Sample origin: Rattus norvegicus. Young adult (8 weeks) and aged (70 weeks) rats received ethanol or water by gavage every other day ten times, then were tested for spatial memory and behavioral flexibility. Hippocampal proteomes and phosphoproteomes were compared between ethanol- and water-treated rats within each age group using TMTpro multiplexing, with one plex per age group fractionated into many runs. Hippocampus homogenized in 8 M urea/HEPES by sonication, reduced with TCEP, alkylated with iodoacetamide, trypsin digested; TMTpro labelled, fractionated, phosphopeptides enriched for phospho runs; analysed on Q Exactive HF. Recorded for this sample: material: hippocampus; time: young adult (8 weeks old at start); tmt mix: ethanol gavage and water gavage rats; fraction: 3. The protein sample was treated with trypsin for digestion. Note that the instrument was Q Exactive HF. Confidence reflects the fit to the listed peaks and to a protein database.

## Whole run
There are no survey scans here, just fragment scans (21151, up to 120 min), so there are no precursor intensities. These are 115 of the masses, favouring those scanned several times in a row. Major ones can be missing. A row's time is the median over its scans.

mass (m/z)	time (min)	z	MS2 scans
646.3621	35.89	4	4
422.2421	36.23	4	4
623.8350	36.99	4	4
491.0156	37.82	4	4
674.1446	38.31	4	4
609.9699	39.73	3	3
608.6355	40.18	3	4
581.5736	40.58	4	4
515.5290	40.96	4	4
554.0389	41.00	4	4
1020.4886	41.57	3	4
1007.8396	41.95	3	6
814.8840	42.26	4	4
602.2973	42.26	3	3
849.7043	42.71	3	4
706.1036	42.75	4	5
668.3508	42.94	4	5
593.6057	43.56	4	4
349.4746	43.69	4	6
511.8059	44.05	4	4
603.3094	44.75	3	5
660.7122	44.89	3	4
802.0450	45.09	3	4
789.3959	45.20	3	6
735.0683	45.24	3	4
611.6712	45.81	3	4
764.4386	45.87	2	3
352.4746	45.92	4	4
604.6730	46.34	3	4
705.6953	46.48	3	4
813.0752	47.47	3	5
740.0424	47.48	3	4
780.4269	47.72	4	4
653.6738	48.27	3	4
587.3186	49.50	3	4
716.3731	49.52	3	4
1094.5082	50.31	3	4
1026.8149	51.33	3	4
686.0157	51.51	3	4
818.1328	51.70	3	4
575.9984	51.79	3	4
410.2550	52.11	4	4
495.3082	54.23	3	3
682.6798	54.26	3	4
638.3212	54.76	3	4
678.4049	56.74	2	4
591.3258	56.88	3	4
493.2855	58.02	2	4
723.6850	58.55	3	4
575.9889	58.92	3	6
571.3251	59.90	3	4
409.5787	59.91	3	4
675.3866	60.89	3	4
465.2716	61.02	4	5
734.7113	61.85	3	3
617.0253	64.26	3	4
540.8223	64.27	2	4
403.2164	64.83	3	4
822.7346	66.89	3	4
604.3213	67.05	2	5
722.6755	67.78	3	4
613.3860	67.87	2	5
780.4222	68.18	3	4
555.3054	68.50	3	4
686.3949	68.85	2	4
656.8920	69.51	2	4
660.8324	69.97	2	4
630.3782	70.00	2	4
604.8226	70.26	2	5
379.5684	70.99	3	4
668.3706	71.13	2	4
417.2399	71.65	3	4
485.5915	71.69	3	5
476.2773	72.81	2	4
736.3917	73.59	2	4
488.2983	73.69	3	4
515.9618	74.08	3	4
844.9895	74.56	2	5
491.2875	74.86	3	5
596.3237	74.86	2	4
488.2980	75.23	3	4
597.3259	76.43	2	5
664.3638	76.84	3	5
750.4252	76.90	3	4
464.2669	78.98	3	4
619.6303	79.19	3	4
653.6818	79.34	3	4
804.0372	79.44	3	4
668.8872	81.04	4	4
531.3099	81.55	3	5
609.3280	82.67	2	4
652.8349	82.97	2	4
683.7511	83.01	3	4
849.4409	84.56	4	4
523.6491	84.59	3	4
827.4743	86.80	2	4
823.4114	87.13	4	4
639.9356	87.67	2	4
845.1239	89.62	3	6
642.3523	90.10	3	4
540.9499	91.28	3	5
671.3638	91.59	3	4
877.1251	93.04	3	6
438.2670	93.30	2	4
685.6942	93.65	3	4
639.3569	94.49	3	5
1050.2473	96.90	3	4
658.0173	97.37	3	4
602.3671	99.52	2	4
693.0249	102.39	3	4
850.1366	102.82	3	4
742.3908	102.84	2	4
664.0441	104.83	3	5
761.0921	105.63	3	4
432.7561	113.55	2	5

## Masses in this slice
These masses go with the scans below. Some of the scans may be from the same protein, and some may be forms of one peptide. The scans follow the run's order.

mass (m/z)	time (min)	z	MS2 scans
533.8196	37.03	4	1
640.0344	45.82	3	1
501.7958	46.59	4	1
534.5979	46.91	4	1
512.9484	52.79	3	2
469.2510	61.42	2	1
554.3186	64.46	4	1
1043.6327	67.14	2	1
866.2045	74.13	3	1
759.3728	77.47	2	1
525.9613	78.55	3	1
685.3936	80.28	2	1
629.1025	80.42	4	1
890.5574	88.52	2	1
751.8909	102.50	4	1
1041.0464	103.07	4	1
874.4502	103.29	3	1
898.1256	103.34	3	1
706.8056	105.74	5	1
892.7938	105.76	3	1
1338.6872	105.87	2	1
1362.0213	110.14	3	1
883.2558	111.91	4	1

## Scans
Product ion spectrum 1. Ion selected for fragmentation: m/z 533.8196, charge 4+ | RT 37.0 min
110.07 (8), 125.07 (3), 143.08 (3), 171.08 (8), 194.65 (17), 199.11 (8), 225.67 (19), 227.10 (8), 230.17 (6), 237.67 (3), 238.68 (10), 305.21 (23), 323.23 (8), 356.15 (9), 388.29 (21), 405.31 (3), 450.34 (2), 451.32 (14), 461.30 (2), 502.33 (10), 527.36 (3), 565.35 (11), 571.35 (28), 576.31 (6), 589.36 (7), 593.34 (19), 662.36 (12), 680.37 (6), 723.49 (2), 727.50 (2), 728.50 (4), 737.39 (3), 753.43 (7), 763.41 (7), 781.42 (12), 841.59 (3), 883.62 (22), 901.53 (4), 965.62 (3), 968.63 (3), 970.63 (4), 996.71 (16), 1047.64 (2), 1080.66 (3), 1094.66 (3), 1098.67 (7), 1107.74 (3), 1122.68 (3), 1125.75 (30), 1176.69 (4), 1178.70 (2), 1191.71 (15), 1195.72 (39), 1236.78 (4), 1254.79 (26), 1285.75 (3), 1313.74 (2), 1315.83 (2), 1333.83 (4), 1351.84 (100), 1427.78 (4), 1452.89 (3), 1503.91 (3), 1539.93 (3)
Peak identities: 199.11 = internal-TP, 227.10 = internal-PE, 305.21 = intact tag, 356.15 = internal-PEE, 405.31 = a1, 451.32 = y1, 565.35 = a2, 576.31 = b2-NH3, 593.34 = b2, 662.36 = b3-H2O, 680.37 = b3, 753.43 = a4, 763.41 = b4-H2O, 781.42 = b4, 883.62 = y2, 901.53 = internal-PEEIK[+304.2071], 996.71 = y3, 1107.74 = y4-H2O, 1125.75 = y4, 1236.78 = y5-H2O, 1254.79 = y5, 1333.83 = y6-H2O, 1351.84 = y6, 1452.89 = y7, 1539.93 = y8
Matches:
#1 [+304.2071]-KC[+57.0215]STPEEIK[+304.2071]K[+304.2071] (confidence 95%)

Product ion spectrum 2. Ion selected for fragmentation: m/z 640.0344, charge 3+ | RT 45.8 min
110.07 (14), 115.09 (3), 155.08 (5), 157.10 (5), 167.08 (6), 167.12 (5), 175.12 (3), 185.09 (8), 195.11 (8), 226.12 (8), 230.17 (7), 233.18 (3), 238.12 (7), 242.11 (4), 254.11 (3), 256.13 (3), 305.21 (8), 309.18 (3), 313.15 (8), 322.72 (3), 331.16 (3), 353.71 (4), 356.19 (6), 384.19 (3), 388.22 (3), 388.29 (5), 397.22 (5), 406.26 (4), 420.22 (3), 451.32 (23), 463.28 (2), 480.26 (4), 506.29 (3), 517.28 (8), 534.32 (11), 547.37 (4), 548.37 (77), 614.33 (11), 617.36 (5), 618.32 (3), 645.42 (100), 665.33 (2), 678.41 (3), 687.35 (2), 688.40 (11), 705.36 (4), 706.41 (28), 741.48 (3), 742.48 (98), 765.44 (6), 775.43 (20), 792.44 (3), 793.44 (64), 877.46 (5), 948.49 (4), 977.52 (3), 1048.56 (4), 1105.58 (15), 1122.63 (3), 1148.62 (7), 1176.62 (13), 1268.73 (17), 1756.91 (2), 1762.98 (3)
Peak identities: 157.10 = internal-SP-CO, 167.08 = internal-SP-H2O, 167.12 = internal-PP-CO, 185.09 = internal-SP, 195.11 = internal-PP, 226.12 = internal-GAP, 238.12 = internal-ASP-H2O, 256.13 = internal-ASP, 305.21 = intact tag, 313.15 = internal-PSAG, 331.16 = internal-ATAS, 384.19 = internal-PSAGA, 406.26 = b1, 451.32 = y1, 463.28 = b2, 506.29 = y8-NH3^2, 534.32 = b3, 548.37 = y2, 617.36 = b4-H2O, 645.42 = y3, 678.41 = a5, 688.40 = b5-H2O, 706.41 = b5, 742.48 = y4, 765.44 = a6, 775.43 = b6-H2O, 793.44 = b6, 977.52 = b8, 1048.56 = b9, 1105.58 = b10, 1148.62 = a11, 1176.62 = b11
Matches:
#1 [+304.2071]-TGATASPSAGAPPPK[+304.2071] (confidence 99%)

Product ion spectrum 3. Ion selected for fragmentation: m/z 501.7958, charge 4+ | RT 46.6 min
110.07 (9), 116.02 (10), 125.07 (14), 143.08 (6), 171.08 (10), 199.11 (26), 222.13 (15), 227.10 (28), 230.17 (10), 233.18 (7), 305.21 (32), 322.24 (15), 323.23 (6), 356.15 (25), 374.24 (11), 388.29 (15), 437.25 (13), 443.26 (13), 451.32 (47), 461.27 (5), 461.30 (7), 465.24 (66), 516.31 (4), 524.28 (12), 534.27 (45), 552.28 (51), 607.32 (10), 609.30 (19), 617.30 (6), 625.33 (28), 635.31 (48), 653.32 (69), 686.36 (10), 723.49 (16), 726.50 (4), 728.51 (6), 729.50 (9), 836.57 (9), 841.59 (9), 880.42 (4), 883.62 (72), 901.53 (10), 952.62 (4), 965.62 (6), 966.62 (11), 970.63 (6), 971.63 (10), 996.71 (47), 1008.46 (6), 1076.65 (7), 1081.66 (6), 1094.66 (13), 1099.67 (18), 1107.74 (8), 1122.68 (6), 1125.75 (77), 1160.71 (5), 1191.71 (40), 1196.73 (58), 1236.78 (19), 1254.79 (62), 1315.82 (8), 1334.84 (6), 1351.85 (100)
Compared with scan 1, this peptide measures about 128.10 Da lighter. Recurring here: that scan's y1, y2, y3, y4, y5 and y6. Moved by the same mass: scan 1's b2 to 465.24 (b1 here), b3 to 552.28 (b2 here), b4 to 653.32 (b3 here).
Peak identities: 199.11 = internal-TP, 227.10 = internal-PE, 305.21 = intact tag, 356.15 = internal-PEE, 437.25 = a1, 451.32 = y1, 465.24 = b1, 524.28 = a2, 534.27 = b2-H2O, 552.28 = b2, 625.33 = a3, 635.31 = b3-H2O, 653.32 = b3, 883.62 = y2, 901.53 = internal-PEEIK[+304.2071], 996.71 = y3, 1008.46 = b6, 1107.74 = y4-H2O, 1125.75 = y4, 1236.78 = y5-H2O, 1254.79 = y5, 1351.85 = y6
Matches:
#1 [+304.2071]-C[+57.0215]STPEEIK[+304.2071]K[+304.2071] (confidence 99%)

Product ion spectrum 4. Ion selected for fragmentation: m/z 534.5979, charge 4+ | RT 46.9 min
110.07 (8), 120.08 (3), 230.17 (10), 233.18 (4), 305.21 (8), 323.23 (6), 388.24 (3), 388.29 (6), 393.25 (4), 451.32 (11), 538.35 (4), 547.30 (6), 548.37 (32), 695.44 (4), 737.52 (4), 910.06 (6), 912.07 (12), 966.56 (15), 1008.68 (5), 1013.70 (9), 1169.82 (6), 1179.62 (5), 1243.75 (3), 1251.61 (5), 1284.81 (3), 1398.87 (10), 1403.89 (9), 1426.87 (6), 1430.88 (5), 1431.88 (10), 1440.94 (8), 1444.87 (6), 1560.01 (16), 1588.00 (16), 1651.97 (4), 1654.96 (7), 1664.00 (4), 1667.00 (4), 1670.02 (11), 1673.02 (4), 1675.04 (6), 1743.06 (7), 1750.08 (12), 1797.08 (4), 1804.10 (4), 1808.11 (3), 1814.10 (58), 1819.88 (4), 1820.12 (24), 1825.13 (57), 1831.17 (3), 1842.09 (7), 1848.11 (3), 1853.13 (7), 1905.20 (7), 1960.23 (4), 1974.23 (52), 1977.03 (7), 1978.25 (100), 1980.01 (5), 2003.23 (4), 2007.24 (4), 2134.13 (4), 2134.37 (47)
Peak identities: 120.08 = F immonium, 305.21 = intact tag, 451.32 = y1, 548.37 = y2, 695.44 = y3, 737.52 = b1, 966.56 = y6, 1169.82 = b2, 1398.87 = y7, 1440.94 = b5, 1560.01 = a6, 1588.00 = b6
Matches:
#1 [+304.2071]-K[+304.2071]K[+304.2071]PSSFPK[+304.2071] (confidence 90%)

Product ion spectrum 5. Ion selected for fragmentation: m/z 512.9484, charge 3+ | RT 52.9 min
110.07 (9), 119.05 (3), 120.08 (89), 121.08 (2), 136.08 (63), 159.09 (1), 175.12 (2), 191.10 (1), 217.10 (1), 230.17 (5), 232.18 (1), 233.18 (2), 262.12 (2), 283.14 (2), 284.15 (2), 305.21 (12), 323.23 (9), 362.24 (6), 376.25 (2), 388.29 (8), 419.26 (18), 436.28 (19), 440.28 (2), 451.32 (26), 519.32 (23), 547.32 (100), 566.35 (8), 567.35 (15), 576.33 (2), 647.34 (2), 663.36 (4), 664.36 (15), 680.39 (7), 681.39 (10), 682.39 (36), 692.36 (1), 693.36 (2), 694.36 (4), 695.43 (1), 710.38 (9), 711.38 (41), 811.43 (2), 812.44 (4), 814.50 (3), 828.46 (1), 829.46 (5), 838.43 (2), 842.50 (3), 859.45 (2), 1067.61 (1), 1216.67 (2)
Peak identities: 120.08 = F immonium, 136.08 = Y immonium, 262.12 = internal-FN, 305.21 = intact tag, 362.24 = b1, 419.26 = b2, 451.32 = y1, 519.32 = a3, 547.32 = b3, 566.35 = y2, 663.36 = y3-NH3, 680.39 = y3, 682.39 = a4, 693.36 = b4-NH3, 710.38 = b4
Matches:
#1 [+304.2071]-GGQYFNDK[+304.2071] (confidence 99%)

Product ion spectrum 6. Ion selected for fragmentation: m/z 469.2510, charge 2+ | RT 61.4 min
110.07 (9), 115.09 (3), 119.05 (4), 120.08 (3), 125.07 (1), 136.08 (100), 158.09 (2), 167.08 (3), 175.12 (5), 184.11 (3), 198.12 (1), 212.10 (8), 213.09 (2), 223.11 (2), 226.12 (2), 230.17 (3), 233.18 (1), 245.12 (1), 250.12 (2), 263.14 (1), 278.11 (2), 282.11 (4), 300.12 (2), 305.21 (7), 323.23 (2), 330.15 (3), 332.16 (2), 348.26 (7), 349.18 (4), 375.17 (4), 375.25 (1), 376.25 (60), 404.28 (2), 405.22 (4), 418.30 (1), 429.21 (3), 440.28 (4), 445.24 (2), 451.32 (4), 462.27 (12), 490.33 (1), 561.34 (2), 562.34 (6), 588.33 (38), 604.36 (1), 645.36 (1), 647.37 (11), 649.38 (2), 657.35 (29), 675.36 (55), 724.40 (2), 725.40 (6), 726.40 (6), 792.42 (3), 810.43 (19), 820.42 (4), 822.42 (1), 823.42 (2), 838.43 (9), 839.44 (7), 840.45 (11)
Peak identities: -
Matches: no peptide assigned

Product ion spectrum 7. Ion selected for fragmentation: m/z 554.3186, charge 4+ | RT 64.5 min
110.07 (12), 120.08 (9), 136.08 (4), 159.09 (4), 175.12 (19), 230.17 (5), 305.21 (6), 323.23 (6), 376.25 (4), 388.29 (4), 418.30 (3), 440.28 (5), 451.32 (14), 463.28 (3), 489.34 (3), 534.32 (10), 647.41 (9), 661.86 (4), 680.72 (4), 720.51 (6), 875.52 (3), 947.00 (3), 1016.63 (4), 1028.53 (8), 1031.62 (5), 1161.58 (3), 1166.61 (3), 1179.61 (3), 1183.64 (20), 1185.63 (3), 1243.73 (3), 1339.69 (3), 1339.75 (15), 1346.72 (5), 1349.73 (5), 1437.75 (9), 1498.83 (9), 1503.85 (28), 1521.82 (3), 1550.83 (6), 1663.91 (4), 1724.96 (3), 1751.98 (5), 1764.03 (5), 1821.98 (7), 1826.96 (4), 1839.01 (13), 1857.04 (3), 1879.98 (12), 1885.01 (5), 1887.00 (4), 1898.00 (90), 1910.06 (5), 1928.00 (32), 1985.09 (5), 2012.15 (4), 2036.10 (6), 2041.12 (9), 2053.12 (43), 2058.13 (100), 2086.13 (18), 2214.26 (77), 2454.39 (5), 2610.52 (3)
Peak identities: 159.09 = W immonium, 305.21 = intact tag, 323.23 = b3^2, 376.25 = b1, 451.32 = y1, 489.34 = b2, 1031.62 = b6, 1166.61 = y7-NH3, 1183.64 = y7, 1243.73 = b8-NH3, 1821.98 = y12-NH3, 1839.01 = y12, 2214.26 = parent
Matches:
#1 [+304.2071]-ALRWTVQTETSWK[+304.2071] (confidence 45%)

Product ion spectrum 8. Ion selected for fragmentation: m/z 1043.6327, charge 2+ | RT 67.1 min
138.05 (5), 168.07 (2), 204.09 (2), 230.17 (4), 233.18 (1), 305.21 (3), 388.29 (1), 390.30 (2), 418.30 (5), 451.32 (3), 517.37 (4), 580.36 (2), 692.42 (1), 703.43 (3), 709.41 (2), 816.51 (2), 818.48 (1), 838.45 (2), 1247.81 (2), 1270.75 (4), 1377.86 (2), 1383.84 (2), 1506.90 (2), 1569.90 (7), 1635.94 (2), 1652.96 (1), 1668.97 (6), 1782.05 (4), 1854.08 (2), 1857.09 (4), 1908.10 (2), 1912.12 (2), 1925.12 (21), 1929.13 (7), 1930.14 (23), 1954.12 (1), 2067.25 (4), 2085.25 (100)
Peak identities: 305.21 = intact tag, 390.30 = a1, 418.30 = b1, 451.32 = y1, 517.37 = b2, 580.36 = y2, 692.42 = y6^2, 703.43 = b4, 709.41 = y3, 816.51 = b5, 818.48 = b9^2, 838.45 = y4, 1270.75 = y5, 1377.86 = b7, 1383.84 = y6, 1506.90 = b8, 1569.90 = y8, 1635.94 = b9, 1668.97 = y9
Matches:
#1 [+304.2071]-LVGEIK[+304.2071]EEEK[+304.2071] (confidence 99%)

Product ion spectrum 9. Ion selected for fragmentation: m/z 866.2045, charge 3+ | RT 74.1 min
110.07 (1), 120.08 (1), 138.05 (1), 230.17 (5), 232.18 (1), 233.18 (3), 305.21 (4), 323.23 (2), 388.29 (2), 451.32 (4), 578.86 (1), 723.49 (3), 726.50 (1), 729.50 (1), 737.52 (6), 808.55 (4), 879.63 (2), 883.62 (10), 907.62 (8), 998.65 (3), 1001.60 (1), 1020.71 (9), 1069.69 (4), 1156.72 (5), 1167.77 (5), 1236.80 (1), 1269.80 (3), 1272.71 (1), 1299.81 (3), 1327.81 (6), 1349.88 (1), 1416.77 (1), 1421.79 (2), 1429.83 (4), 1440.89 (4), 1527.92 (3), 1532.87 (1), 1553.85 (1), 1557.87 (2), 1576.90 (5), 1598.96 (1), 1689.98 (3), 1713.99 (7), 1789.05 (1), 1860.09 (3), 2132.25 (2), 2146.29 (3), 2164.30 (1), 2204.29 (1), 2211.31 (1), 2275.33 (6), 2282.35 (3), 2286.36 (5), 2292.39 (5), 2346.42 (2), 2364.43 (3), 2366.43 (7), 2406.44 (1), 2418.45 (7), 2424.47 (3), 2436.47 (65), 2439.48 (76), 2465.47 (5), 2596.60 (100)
Peak identities: 120.08 = F immonium, 305.21 = intact tag, 451.32 = y1, 578.86 = y5^2, 737.52 = b1, 808.55 = b2, 879.63 = a3, 883.62 = y2, 907.62 = b3, 998.65 = y3, 1020.71 = b4, 1069.69 = y4, 1156.72 = y5, 1167.77 = b5, 1269.80 = y6, 1299.81 = a6, 1327.81 = b6, 1429.83 = y7, 1440.89 = b7, 1527.92 = b8, 1576.90 = y8, 1598.96 = b9, 1689.98 = y9, 1713.99 = b10, 1789.05 = y10, 1860.09 = y11, 2146.29 = b11, 2596.60 = parent
Matches:
#1 [+304.2071]-K[+304.2071]AVIFC[+57.0215]LSADK[+304.2071]K[+304.2071] (confidence 99%)

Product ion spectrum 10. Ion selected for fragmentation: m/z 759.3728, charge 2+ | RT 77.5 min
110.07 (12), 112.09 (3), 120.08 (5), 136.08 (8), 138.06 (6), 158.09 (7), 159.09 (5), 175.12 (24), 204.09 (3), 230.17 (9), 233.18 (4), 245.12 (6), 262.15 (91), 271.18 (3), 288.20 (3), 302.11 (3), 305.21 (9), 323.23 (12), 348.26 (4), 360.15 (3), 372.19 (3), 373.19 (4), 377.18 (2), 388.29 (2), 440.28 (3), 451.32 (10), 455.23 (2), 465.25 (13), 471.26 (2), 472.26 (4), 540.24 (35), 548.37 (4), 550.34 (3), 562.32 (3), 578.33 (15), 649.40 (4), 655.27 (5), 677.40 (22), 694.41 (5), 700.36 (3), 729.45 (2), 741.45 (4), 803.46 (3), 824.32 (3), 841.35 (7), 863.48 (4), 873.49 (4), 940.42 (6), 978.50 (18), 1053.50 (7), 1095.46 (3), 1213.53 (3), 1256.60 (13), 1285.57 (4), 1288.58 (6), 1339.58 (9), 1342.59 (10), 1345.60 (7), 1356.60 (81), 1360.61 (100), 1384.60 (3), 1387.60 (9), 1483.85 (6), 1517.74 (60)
Peak identities: 112.09 = R-NH3 immonium, 136.08 = Y immonium, 158.09 = y1-NH3, 159.09 = W immonium, 175.12 = y1, 245.12 = y2-NH3, 262.15 = y2, 302.11 = internal-WD, 305.21 = intact tag, 360.15 = y3-NH3, 377.18 = y3, 465.25 = b1, 540.24 = y4, 550.34 = a2, 578.33 = b2, 649.40 = a3, 655.27 = y5, 677.40 = b3, 824.32 = y6-NH3, 841.35 = y6, 863.48 = b4, 940.42 = y7, 978.50 = b5, 1053.50 = y8, 1256.60 = b7, 1517.74 = parent
Matches:
#1 [+304.2071]-C[+57.0215]LVWDYDSR (confidence 99%)

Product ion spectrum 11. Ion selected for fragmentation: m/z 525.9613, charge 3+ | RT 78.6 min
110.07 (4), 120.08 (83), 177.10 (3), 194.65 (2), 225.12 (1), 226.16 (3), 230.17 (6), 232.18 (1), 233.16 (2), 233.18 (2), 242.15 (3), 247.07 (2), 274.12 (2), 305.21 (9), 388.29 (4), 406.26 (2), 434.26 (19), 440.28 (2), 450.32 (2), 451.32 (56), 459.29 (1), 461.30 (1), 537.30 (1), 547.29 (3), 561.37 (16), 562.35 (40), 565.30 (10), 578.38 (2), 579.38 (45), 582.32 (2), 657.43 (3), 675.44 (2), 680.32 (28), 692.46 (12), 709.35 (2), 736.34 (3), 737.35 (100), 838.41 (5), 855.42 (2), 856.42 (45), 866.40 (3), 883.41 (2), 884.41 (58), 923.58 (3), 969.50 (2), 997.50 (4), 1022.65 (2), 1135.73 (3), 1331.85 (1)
Peak identities: 120.08 = F immonium, 226.16 = y1^2, 242.15 = internal-LQ, 247.07 = internal-MD, 305.21 = intact tag, 406.26 = a1, 434.26 = b1, 451.32 = y1, 537.30 = a2, 547.29 = b2-H2O, 561.37 = y2-H2O, 562.35 = y2-NH3, 565.30 = b2, 579.38 = y2, 675.44 = y3-NH3, 680.32 = b3, 692.46 = y3, 709.35 = a4, 737.35 = b4, 856.42 = a5, 866.40 = b5-H2O, 884.41 = b5, 969.50 = a6, 997.50 = b6
Matches:
#1 [+304.2071]-EMDGFLQK[+304.2071] (confidence 99%)

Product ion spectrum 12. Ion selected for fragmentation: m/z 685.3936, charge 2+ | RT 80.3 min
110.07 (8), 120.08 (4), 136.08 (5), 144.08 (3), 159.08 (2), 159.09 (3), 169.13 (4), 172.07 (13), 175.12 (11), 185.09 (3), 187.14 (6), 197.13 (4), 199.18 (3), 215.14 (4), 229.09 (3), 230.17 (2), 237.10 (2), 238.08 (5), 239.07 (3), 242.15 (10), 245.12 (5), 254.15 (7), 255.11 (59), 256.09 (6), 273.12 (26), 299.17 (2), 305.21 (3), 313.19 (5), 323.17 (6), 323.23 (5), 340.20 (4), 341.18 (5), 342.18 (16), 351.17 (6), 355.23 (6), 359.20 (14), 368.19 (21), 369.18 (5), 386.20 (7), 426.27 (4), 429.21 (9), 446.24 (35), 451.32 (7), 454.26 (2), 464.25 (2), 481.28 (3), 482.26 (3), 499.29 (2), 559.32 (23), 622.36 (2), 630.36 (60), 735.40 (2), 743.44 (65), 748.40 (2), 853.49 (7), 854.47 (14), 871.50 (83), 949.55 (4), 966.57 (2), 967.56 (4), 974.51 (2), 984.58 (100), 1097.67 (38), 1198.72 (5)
Peak identities: 144.08 = a2, 159.08 = internal-GT, 172.07 = b2, 175.12 = y1, 185.09 = internal-SP, 187.14 = internal-TI-CO, 197.13 = internal-TI-H2O, 215.14 = internal-TI, 242.15 = internal-LQ, 245.12 = a3, 255.11 = b3-H2O, 256.09 = b3-NH3, 273.12 = b3, 313.19 = internal-QLA, 342.18 = y3-NH3, 355.23 = internal-ILQ, 359.20 = y3, 368.19 = b4-H2O, 369.18 = b4-NH3, 386.20 = b4, 426.27 = internal-LQLA, 429.21 = y4-NH3, 446.24 = y4, 481.28 = b5-H2O, 482.26 = b5-NH3, 499.29 = b5, 559.32 = y5, 630.36 = y6, 743.44 = y7, 853.49 = y8-H2O, 854.47 = y8-NH3, 871.50 = y8, 966.57 = y9-H2O, 967.56 = y9-NH3, 984.58 = y9, 1097.67 = y10, 1198.72 = y11
Matches:
#1 NGTILQLAISPSR (confidence 99%)

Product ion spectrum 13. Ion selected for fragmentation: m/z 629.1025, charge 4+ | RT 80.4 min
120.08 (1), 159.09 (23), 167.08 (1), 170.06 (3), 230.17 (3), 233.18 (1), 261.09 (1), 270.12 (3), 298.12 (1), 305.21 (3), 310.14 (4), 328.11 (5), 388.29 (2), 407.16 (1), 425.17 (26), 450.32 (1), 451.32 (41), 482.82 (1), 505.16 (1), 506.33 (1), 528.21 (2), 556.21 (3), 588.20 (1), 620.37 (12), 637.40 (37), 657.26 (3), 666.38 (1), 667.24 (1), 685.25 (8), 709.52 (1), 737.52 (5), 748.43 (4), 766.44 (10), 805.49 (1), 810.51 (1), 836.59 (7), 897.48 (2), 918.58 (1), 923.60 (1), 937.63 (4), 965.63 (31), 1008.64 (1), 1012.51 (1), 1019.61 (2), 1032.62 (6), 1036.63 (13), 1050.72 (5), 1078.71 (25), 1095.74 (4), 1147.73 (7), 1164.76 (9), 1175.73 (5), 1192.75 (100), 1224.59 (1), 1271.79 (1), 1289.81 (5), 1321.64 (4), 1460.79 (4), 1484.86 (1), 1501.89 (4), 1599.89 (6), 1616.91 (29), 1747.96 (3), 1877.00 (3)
Peak identities: 159.09 = W immonium, 261.09 = internal-ME, 305.21 = intact tag, 310.14 = internal-PPD, 328.11 = internal-PDD, 425.17 = internal-PPDD, 451.32 = y1, 556.21 = internal-PPDDM, 588.20 = internal-PDDME, 620.37 = y2-NH3, 637.40 = y2, 685.25 = internal-PPDDME, 709.52 = a1, 737.52 = b1, 748.43 = y3-H2O, 766.44 = y3, 836.59 = b2, 897.48 = y4, 937.63 = a3, 965.63 = b3, 1012.51 = y5, 1050.72 = a4, 1078.71 = b4, 1164.76 = a5, 1175.73 = b5-NH3, 1192.75 = b5, 1224.59 = y7, 1271.79 = b6-H2O, 1289.81 = b6, 1321.64 = y8, 1484.86 = b8-NH3, 1501.89 = b8, 1599.89 = b9-NH3, 1616.91 = b9, 1747.96 = b10, 1877.00 = b11
Matches:
#1 [+304.2071]-K[+304.2071]VEINPPDDMEWK[+304.2071] (confidence 99%)

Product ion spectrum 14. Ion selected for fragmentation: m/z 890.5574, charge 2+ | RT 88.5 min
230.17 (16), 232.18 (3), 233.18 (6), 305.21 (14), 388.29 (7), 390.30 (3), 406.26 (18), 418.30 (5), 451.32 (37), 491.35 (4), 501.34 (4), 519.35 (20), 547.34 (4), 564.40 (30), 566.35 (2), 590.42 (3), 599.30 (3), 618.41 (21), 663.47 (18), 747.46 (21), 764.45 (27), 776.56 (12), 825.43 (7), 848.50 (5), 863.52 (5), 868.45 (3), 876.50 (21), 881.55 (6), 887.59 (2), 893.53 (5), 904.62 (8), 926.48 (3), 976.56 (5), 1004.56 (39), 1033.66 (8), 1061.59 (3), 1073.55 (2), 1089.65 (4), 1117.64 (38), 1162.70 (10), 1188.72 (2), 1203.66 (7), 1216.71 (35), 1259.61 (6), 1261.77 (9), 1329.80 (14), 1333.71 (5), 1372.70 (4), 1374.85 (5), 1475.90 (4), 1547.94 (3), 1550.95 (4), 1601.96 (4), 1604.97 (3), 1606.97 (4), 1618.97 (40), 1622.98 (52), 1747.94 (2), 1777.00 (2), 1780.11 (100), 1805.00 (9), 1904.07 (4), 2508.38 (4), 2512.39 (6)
Peak identities: 305.21 = intact tag, 406.26 = b1, 451.32 = y1, 491.35 = a2, 501.34 = b2-H2O, 519.35 = b2, 564.40 = y2, 590.42 = a3, 618.41 = b3, 663.47 = y3, 747.46 = b4, 776.56 = y4, 848.50 = a5, 876.50 = b5, 881.55 = parent-H2O^2, 887.59 = y5-NH3, 904.62 = y5, 976.56 = a6, 1004.56 = b6, 1033.66 = y6, 1089.65 = a7, 1117.64 = b7, 1162.70 = y7, 1188.72 = a8, 1216.71 = b8, 1261.77 = y8, 1329.80 = b9, 1374.85 = y9, 1780.11 = parent
Matches:
#1 [+304.2071]-TIVEEQLVLK[+304.2071] (confidence 99%)

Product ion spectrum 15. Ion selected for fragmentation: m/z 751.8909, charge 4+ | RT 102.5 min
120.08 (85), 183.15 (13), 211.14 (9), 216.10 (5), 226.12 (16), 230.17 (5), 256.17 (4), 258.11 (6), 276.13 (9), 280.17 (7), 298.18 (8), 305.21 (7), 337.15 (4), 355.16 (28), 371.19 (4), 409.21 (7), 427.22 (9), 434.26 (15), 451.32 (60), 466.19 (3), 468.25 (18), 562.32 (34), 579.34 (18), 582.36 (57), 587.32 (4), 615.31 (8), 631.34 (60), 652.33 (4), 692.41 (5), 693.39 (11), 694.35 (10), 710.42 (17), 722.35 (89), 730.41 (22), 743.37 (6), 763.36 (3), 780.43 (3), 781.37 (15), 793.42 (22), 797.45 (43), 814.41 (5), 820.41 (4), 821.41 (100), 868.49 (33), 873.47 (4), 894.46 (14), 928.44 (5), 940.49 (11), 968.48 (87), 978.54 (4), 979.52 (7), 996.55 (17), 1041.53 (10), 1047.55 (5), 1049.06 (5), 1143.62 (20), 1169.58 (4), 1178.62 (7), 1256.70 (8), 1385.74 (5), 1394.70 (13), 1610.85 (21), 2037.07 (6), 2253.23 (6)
Peak identities: 120.08 = F immonium, 183.15 = internal-PL-CO, 211.14 = internal-PL, 216.10 = internal-SQ, 226.12 = internal-PQ, 258.11 = internal-QE, 276.13 = internal-FQ, 280.17 = internal-PLS-H2O, 298.18 = internal-PLS, 305.21 = intact tag, 337.15 = internal-EPQ-H2O, 355.16 = internal-EPQ, 427.22 = internal-PLSE, 434.26 = b1, 451.32 = y1, 468.25 = internal-PQEL, 562.32 = b2, 582.36 = y2, 615.31 = internal-PQELF, 652.33 = internal-PLSEPQ, 692.41 = y3-H2O, 693.39 = y3-NH3, 694.35 = a3, 710.42 = y3, 722.35 = b3, 743.37 = internal-PQELFQ, 780.43 = y4-NH3, 793.42 = a4, 797.45 = y4, 821.41 = b4, 868.49 = y5, 940.49 = a5, 968.48 = b5, 978.54 = y6-H2O, 979.52 = y6-NH3, 996.55 = y6, 1143.62 = y7, 1178.62 = b7, 1256.70 = y8, 1385.74 = y9, 1394.70 = b9, 1610.85 = y11, 2037.07 = y15
Matches:
#1 [+304.2071]-EQC[+57.0215]VFPLSEPQELFQASQMK[+304.2071] (confidence 99%)

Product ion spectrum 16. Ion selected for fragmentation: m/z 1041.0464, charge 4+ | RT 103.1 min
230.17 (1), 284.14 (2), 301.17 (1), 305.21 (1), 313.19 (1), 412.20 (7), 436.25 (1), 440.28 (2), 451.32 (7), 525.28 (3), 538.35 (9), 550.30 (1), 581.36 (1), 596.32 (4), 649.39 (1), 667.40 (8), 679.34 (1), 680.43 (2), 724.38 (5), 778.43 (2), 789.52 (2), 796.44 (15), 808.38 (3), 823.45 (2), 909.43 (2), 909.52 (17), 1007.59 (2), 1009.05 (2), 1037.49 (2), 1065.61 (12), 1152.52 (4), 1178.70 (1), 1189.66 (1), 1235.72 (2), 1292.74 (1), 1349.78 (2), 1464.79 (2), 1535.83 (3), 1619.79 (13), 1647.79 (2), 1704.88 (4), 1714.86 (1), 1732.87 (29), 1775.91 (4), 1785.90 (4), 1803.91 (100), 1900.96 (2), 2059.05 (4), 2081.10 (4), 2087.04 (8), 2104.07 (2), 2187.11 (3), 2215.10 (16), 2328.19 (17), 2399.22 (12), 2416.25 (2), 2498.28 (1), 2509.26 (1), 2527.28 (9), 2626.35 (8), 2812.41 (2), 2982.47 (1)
Peak identities: -
Matches: no confident match

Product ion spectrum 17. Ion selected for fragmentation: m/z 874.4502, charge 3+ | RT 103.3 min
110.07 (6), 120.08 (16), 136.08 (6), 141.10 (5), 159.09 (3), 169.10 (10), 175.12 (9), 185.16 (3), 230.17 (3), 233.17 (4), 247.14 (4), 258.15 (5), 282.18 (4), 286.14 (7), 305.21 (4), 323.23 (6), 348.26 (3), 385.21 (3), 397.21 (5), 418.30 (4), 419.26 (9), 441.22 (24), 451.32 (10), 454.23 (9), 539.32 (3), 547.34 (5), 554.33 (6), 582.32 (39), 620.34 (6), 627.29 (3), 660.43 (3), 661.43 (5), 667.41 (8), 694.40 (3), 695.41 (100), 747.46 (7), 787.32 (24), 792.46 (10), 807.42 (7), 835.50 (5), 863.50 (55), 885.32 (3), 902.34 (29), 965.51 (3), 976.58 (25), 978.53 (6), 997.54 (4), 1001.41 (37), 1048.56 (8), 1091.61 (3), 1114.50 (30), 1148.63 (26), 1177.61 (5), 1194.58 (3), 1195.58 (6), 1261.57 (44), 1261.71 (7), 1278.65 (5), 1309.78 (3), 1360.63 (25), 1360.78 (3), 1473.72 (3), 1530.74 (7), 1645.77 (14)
Peak identities: 110.07 = H immonium, 120.08 = F immonium, 136.08 = Y immonium, 141.10 = internal-PA-CO, 169.10 = internal-PA, 175.12 = y1, 247.14 = internal-VF, 282.18 = internal-LPA, 286.14 = internal-IN[+0.9840]G, 305.21 = intact tag, 385.21 = internal-N[+0.9840]GIV, 397.21 = internal-PAIN[+0.9840], 419.26 = b1, 441.22 = y3, 454.23 = internal-PAIN[+0.9840]G, 554.33 = a2, 582.32 = b2, 627.29 = y5, 667.41 = a3, 695.41 = b3, 787.32 = y6, 792.46 = b4, 835.50 = a5, 863.50 = b5, 885.32 = y7-NH3, 902.34 = y7, 976.58 = b6, 1001.41 = y8, 1091.61 = b7, 1114.50 = y9, 1148.63 = b8, 1261.57 = y10, 1261.71 = b9, 1360.63 = y11, 1360.78 = b10, 1473.72 = y12, 1530.74 = y13, 1645.77 = y14
Matches:
#1 [+304.2071]-NYLPAIN[+0.9840]GIVFLVDC[+57.0215]ADHER (confidence 99%)

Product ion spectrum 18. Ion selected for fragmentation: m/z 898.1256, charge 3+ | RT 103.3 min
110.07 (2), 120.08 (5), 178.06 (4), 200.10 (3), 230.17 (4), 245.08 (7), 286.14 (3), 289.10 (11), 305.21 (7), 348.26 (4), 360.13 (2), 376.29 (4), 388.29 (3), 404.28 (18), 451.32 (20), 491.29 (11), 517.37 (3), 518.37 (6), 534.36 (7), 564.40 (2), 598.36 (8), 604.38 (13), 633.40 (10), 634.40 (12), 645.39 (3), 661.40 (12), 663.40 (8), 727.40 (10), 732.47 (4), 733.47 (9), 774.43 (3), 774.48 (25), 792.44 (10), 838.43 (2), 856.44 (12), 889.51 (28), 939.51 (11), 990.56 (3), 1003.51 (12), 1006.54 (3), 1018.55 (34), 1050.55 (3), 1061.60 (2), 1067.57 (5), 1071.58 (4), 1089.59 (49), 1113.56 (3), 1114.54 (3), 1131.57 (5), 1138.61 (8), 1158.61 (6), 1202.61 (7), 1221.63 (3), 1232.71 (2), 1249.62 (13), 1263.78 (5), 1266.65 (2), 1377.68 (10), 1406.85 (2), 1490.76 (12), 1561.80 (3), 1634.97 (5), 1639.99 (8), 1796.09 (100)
Peak identities: 120.08 = F immonium, 200.10 = internal-AQ, 245.08 = internal-DE, 286.14 = internal-GLD, 289.10 = internal-C[+57.0215]Q, 305.21 = intact tag, 360.13 = internal-AC[+57.0215]Q, 451.32 = y1, 491.29 = b1, 534.36 = y2-CH4SO, 598.36 = y2, 604.38 = b2, 661.40 = b3, 663.40 = y3-CH4SO, 727.40 = y3, 774.48 = b4, 792.44 = y4-CH4SO, 838.43 = y4-H2O, 856.44 = y4, 889.51 = b5, 939.51 = y5-CH4SO, 990.56 = a6, 1003.51 = y5, 1018.55 = b6, 1061.60 = a7, 1067.57 = y6-CH4SO, 1071.58 = b7-H2O, 1089.59 = b7, 1113.56 = y6-H2O, 1114.54 = y6-NH3, 1131.57 = y6, 1138.61 = y7-CH4SO, 1202.61 = y7, 1221.63 = a8, 1249.62 = b8, 1377.68 = b9, 1490.76 = b10, 1561.80 = b11
Matches:
#1 [+304.2071]-WLGLDEAC[+57.0215]QLAQFEEM[+15.9949]K[+304.2071] (confidence 99%)

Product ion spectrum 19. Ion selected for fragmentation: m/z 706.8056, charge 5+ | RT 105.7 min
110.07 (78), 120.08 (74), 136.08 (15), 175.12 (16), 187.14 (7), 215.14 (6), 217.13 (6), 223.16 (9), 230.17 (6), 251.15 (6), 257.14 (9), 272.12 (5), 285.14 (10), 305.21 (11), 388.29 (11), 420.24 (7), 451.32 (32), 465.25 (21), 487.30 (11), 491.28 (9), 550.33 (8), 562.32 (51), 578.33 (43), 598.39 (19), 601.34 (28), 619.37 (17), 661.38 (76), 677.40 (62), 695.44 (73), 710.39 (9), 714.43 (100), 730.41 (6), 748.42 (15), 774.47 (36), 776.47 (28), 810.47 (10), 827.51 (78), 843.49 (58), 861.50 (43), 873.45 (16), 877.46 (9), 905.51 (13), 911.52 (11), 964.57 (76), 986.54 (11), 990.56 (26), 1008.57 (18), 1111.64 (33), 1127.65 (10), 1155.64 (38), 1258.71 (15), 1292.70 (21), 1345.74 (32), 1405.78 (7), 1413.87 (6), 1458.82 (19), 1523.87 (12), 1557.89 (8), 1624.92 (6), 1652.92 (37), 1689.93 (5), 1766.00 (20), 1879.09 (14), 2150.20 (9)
Peak identities: 120.08 = F immonium, 272.12 = internal-VGD, 305.21 = intact tag, 451.32 = y1, 465.25 = b1, 550.33 = a2, 578.33 = b2, 598.39 = y2, 619.37 = internal-EGK[+304.2071], 677.40 = b3, 695.44 = y3, 748.42 = y11^2, 776.47 = b4, 810.47 = y4, 905.51 = b5, 911.52 = y5, 1523.87 = b8, 1624.92 = a9, 1652.92 = b9, 1766.00 = b10, 1879.09 = b11, 2150.20 = b14
Matches:
#1 [+304.2071]-C[+57.0215]IVVEEGK[+304.2071]EILVGDVGVTITDPFK[+304.2071] (confidence 99%)

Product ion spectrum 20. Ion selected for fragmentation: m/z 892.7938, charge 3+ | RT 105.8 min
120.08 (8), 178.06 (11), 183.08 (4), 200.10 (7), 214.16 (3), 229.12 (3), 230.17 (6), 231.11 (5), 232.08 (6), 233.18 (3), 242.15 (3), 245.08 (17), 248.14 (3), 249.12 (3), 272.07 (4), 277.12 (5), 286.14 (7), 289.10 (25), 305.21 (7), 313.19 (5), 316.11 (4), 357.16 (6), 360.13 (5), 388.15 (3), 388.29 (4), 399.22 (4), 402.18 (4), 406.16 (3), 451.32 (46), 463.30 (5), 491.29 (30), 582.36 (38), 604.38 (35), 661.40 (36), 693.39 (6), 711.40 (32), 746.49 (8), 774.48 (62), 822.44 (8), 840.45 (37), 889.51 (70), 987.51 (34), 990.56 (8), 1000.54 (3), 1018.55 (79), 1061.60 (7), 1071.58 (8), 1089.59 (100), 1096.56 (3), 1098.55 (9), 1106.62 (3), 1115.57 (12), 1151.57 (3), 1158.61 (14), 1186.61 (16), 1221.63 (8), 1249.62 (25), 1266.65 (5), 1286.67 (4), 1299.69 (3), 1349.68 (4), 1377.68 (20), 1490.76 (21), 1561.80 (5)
Compared with scan 18, the neutral mass is about 16.00 Da lighter. Shared peaks include that scan's b5, b6, b7, b8, b9, b10, b11 and y1. Moved by the same mass: that scan's y2 to 582.36, y3 to 711.40, y4 to 840.45, y5 to 987.51, y6 to 1115.57.
Peak identities: 120.08 = F immonium, 200.10 = internal-AQ, 214.16 = internal-QL-CO, 229.12 = internal-LD, 232.08 = internal-AC[+57.0215], 242.15 = internal-QL, 245.08 = internal-DE, 249.12 = internal-FE-CO, 277.12 = internal-FE, 286.14 = internal-GLD, 289.10 = internal-C[+57.0215]Q, 305.21 = intact tag, 313.19 = internal-QLA, 316.11 = internal-DEA, 360.13 = internal-AC[+57.0215]Q, 388.15 = internal-FEE-H2O, 399.22 = internal-LGLD, 402.18 = internal-C[+57.0215]QL, 406.16 = internal-FEE, 451.32 = y1, 463.30 = a1, 491.29 = b1, 582.36 = y2, 604.38 = b2, 661.40 = b3, 693.39 = y3-H2O, 711.40 = y3, 746.49 = a4, 774.48 = b4, 822.44 = y4-H2O, 840.45 = y4, 889.51 = b5, 987.51 = y5, 990.56 = a6, 1000.54 = b6-H2O, 1018.55 = b6, 1061.60 = a7, 1071.58 = b7-H2O, 1089.59 = b7, 1098.55 = y6-NH3, 1115.57 = y6, 1186.61 = y7, 1221.63 = a8, 1249.62 = b8, 1299.69 = y8, 1349.68 = a9, 1377.68 = b9, 1490.76 = b10, 1561.80 = b11
Matches:
#1 [+304.2071]-WLGLDEAC[+57.0215]QLAQFEEMK[+304.2071] (confidence 99%)

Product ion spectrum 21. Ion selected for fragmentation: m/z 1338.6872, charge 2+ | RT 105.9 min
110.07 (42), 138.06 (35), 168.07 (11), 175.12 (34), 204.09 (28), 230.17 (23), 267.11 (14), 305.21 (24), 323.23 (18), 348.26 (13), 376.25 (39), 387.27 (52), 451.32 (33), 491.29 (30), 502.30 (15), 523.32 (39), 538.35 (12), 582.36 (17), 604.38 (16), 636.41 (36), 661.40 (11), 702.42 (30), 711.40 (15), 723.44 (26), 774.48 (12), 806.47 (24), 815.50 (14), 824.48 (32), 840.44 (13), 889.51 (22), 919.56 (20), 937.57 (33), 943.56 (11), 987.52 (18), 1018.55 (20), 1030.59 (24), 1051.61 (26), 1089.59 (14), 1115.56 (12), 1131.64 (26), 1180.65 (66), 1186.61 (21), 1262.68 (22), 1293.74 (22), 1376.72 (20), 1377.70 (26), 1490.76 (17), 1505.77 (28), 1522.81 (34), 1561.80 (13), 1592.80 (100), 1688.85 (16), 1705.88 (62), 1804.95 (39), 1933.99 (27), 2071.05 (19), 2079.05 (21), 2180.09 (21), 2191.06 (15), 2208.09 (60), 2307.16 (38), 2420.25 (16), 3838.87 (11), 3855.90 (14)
Same neutral mass as scan 20, at another charge and at about the same time. The peaks in common include that scan's b10, b11, y1, y2, y3, y4, y5 and y7.
Peak identities: 305.21 = intact tag, 451.32 = y1, 491.29 = b1, 582.36 = y2, 604.38 = b2, 661.40 = b3, 711.40 = y3, 774.48 = b4, 840.44 = y4, 889.51 = b5, 987.52 = y5, 1018.55 = b6, 1089.59 = b7, 1186.61 = y7, 1490.76 = b10, 1561.80 = b11
Matches:
#1 [+304.2071]-WLGLDEAC[+57.0215]QLAQFEEMK[+304.2071] (confidence 99%)

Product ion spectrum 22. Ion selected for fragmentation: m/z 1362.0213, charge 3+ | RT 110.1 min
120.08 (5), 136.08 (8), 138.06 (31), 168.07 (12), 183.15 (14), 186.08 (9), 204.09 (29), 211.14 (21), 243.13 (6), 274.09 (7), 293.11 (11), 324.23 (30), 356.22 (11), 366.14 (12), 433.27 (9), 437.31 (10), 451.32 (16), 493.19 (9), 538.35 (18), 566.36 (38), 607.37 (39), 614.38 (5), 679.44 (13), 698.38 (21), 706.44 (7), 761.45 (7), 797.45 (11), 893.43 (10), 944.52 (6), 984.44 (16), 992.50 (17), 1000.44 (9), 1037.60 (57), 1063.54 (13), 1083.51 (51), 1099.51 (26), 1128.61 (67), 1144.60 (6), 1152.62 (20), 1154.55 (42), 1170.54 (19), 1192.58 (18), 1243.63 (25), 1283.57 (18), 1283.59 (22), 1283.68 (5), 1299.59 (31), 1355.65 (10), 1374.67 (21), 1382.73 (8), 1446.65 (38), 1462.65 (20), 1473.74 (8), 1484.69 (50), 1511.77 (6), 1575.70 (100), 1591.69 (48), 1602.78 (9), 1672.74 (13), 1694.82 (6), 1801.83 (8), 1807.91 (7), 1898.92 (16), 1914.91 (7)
Peak identities: 120.08 = F immonium, 136.08 = Y immonium, 324.23 = internal-PLL, 356.22 = internal-LLE, 433.27 = b1, 437.31 = internal-PLLL, 451.32 = y1, 493.19 = internal-AEYE, 538.35 = y2, 566.36 = internal-PLLLE, 679.44 = internal-PLLLEI, 698.38 = y3, 797.45 = y4, 944.52 = y5, 984.44 = b5, 1083.51 = b6, 1128.61 = y7, 1154.55 = b7, 1243.63 = y8, 1283.59 = b8, 1446.65 = b9, 1575.70 = b10, 1672.74 = b11, 1898.92 = b13
Matches:
#1 [+304.2071]-QC[+57.0215]DEFVAEYEPLLLEILVEVM[+15.9949]DPSFVC[+57.0215]SK[+304.2071] (confidence 70%)
#2 [+304.2071]-QC[+57.0215]DEFVAEYEP[+15.9949]LLLEILVEVMDPSFVC[+57.0215]SK[+304.2071] (confidence 25%)

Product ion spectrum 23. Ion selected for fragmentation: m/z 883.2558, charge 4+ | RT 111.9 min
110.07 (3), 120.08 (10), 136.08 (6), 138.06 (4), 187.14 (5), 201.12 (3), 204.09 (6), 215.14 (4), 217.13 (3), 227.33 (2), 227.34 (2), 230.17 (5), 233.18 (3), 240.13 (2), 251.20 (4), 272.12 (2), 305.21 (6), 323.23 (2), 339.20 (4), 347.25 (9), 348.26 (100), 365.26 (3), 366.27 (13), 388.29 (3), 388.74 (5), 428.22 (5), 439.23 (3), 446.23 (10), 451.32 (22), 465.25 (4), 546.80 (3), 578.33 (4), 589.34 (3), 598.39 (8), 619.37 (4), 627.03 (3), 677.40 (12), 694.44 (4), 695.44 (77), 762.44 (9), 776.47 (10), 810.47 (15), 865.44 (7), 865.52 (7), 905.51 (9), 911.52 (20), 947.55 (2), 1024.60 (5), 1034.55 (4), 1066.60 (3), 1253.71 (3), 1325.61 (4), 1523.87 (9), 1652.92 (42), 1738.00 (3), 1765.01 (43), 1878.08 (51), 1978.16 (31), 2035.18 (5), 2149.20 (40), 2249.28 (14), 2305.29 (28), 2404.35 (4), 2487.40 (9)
Same neutral mass as scan 19, at another charge, but 6 min later. The peaks in common include scan 19's b5, b8, b9, y1, y2, y3, y4 and y5.
Peak identities: 120.08 = F immonium, 187.14 = internal-TI-CO, 201.12 = internal-VT, 215.14 = internal-TI, 272.12 = internal-VGD, 305.21 = intact tag, 451.32 = y1, 465.25 = b1, 578.33 = b2, 598.39 = y2, 619.37 = internal-EGK[+304.2071], 677.40 = b3, 695.44 = y3, 762.44 = b8^2, 776.47 = b4, 810.47 = y4, 905.51 = b5, 911.52 = y5, 1024.60 = y6, 1034.55 = b6, 1066.60 = b14-H2O^2, 1253.71 = b18^2, 1523.87 = b8, 1652.92 = b9, 1765.01 = y14, 1878.08 = y15, 1978.16 = b12, 2035.18 = b13, 2249.28 = b15
Matches:
#1 [+304.2071]-C[+57.0215]IVVEEGK[+304.2071]EILVGDVGVTITDPFK[+304.2071] (confidence 99%)

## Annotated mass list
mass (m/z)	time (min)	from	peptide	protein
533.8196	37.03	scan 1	[+304.2071]-KC[+57.0215]STPEEIK[+304.2071]K[+304.2071]	Dstn
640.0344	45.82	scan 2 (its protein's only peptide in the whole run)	[+304.2071]-TGATASPSAGAPPPK[+304.2071]	Akap1 (rests on one peptide)
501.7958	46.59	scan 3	[+304.2071]-C[+57.0215]STPEEIK[+304.2071]K[+304.2071]	Dstn
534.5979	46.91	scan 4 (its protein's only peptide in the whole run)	[+304.2071]-K[+304.2071]K[+304.2071]PSSFPK[+304.2071]	Ahctf1 (rests on one peptide)
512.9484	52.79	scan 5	[+304.2071]-GGQYFNDK[+304.2071]	Sv2a
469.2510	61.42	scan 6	unknown	-
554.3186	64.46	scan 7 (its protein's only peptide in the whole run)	[+304.2071]-ALRWTVQTETSWK[+304.2071] (only a guess)	Frmd4b, if the peptide is right (rests on one peptide)
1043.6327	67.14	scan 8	[+304.2071]-LVGEIK[+304.2071]EEEK[+304.2071]	Sugt1
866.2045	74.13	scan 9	[+304.2071]-K[+304.2071]AVIFC[+57.0215]LSADK[+304.2071]K[+304.2071]	Dstn
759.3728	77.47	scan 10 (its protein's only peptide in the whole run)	[+304.2071]-C[+57.0215]LVWDYDSR	Cpne7 (rests on one peptide)
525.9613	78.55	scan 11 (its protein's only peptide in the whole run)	[+304.2071]-EMDGFLQK[+304.2071]	Pmm2 (rests on one peptide)
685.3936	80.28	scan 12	NGTILQLAISPSR	Elmo2
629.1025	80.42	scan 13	[+304.2071]-K[+304.2071]VEINPPDDMEWK[+304.2071]	Sugt1
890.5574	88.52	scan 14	[+304.2071]-TIVEEQLVLK[+304.2071]	Acad9
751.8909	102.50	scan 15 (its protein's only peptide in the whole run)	[+304.2071]-EQC[+57.0215]VFPLSEPQELFQASQMK[+304.2071]	Fmn2 (rests on one peptide)
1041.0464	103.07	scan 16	unknown	-
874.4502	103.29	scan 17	[+304.2071]-NYLPAIN[+0.9840]GIVFLVDC[+57.0215]ADHER	Sar1b
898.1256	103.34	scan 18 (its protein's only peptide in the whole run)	[+304.2071]-WLGLDEAC[+57.0215]QLAQFEEM[+15.9949]K[+304.2071]	Nudt2 (rests on one peptide)
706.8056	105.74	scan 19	[+304.2071]-C[+57.0215]IVVEEGK[+304.2071]EILVGDVGVTITDPFK[+304.2071]	Dstn
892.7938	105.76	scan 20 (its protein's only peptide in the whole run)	[+304.2071]-WLGLDEAC[+57.0215]QLAQFEEMK[+304.2071]	Nudt2 (rests on one peptide)
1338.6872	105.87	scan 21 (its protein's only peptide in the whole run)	[+304.2071]-WLGLDEAC[+57.0215]QLAQFEEMK[+304.2071]	Nudt2 (rests on one peptide)
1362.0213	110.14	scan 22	[+304.2071]-QC[+57.0215]DEFVAEYEPLLLEILVEVM[+15.9949]DPSFVC[+57.0215]SK[+304.2071] (site uncertain)	Psap
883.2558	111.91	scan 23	[+304.2071]-C[+57.0215]IVVEEGK[+304.2071]EILVGDVGVTITDPFK[+304.2071]	Dstn

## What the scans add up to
- Scans 1, 3, 9, 19 and 23: 4 peptides of Destrin (Dstn, Q7M0E3). These scans cover residues 22-31 and 34-69 of its 165 residues.
- Scans 8 and 13: 2 peptides of Protein SGT1 homolog (Sugt1, B0BN85). These scans cover residues 261-270 and 322-334 of its 336 residues.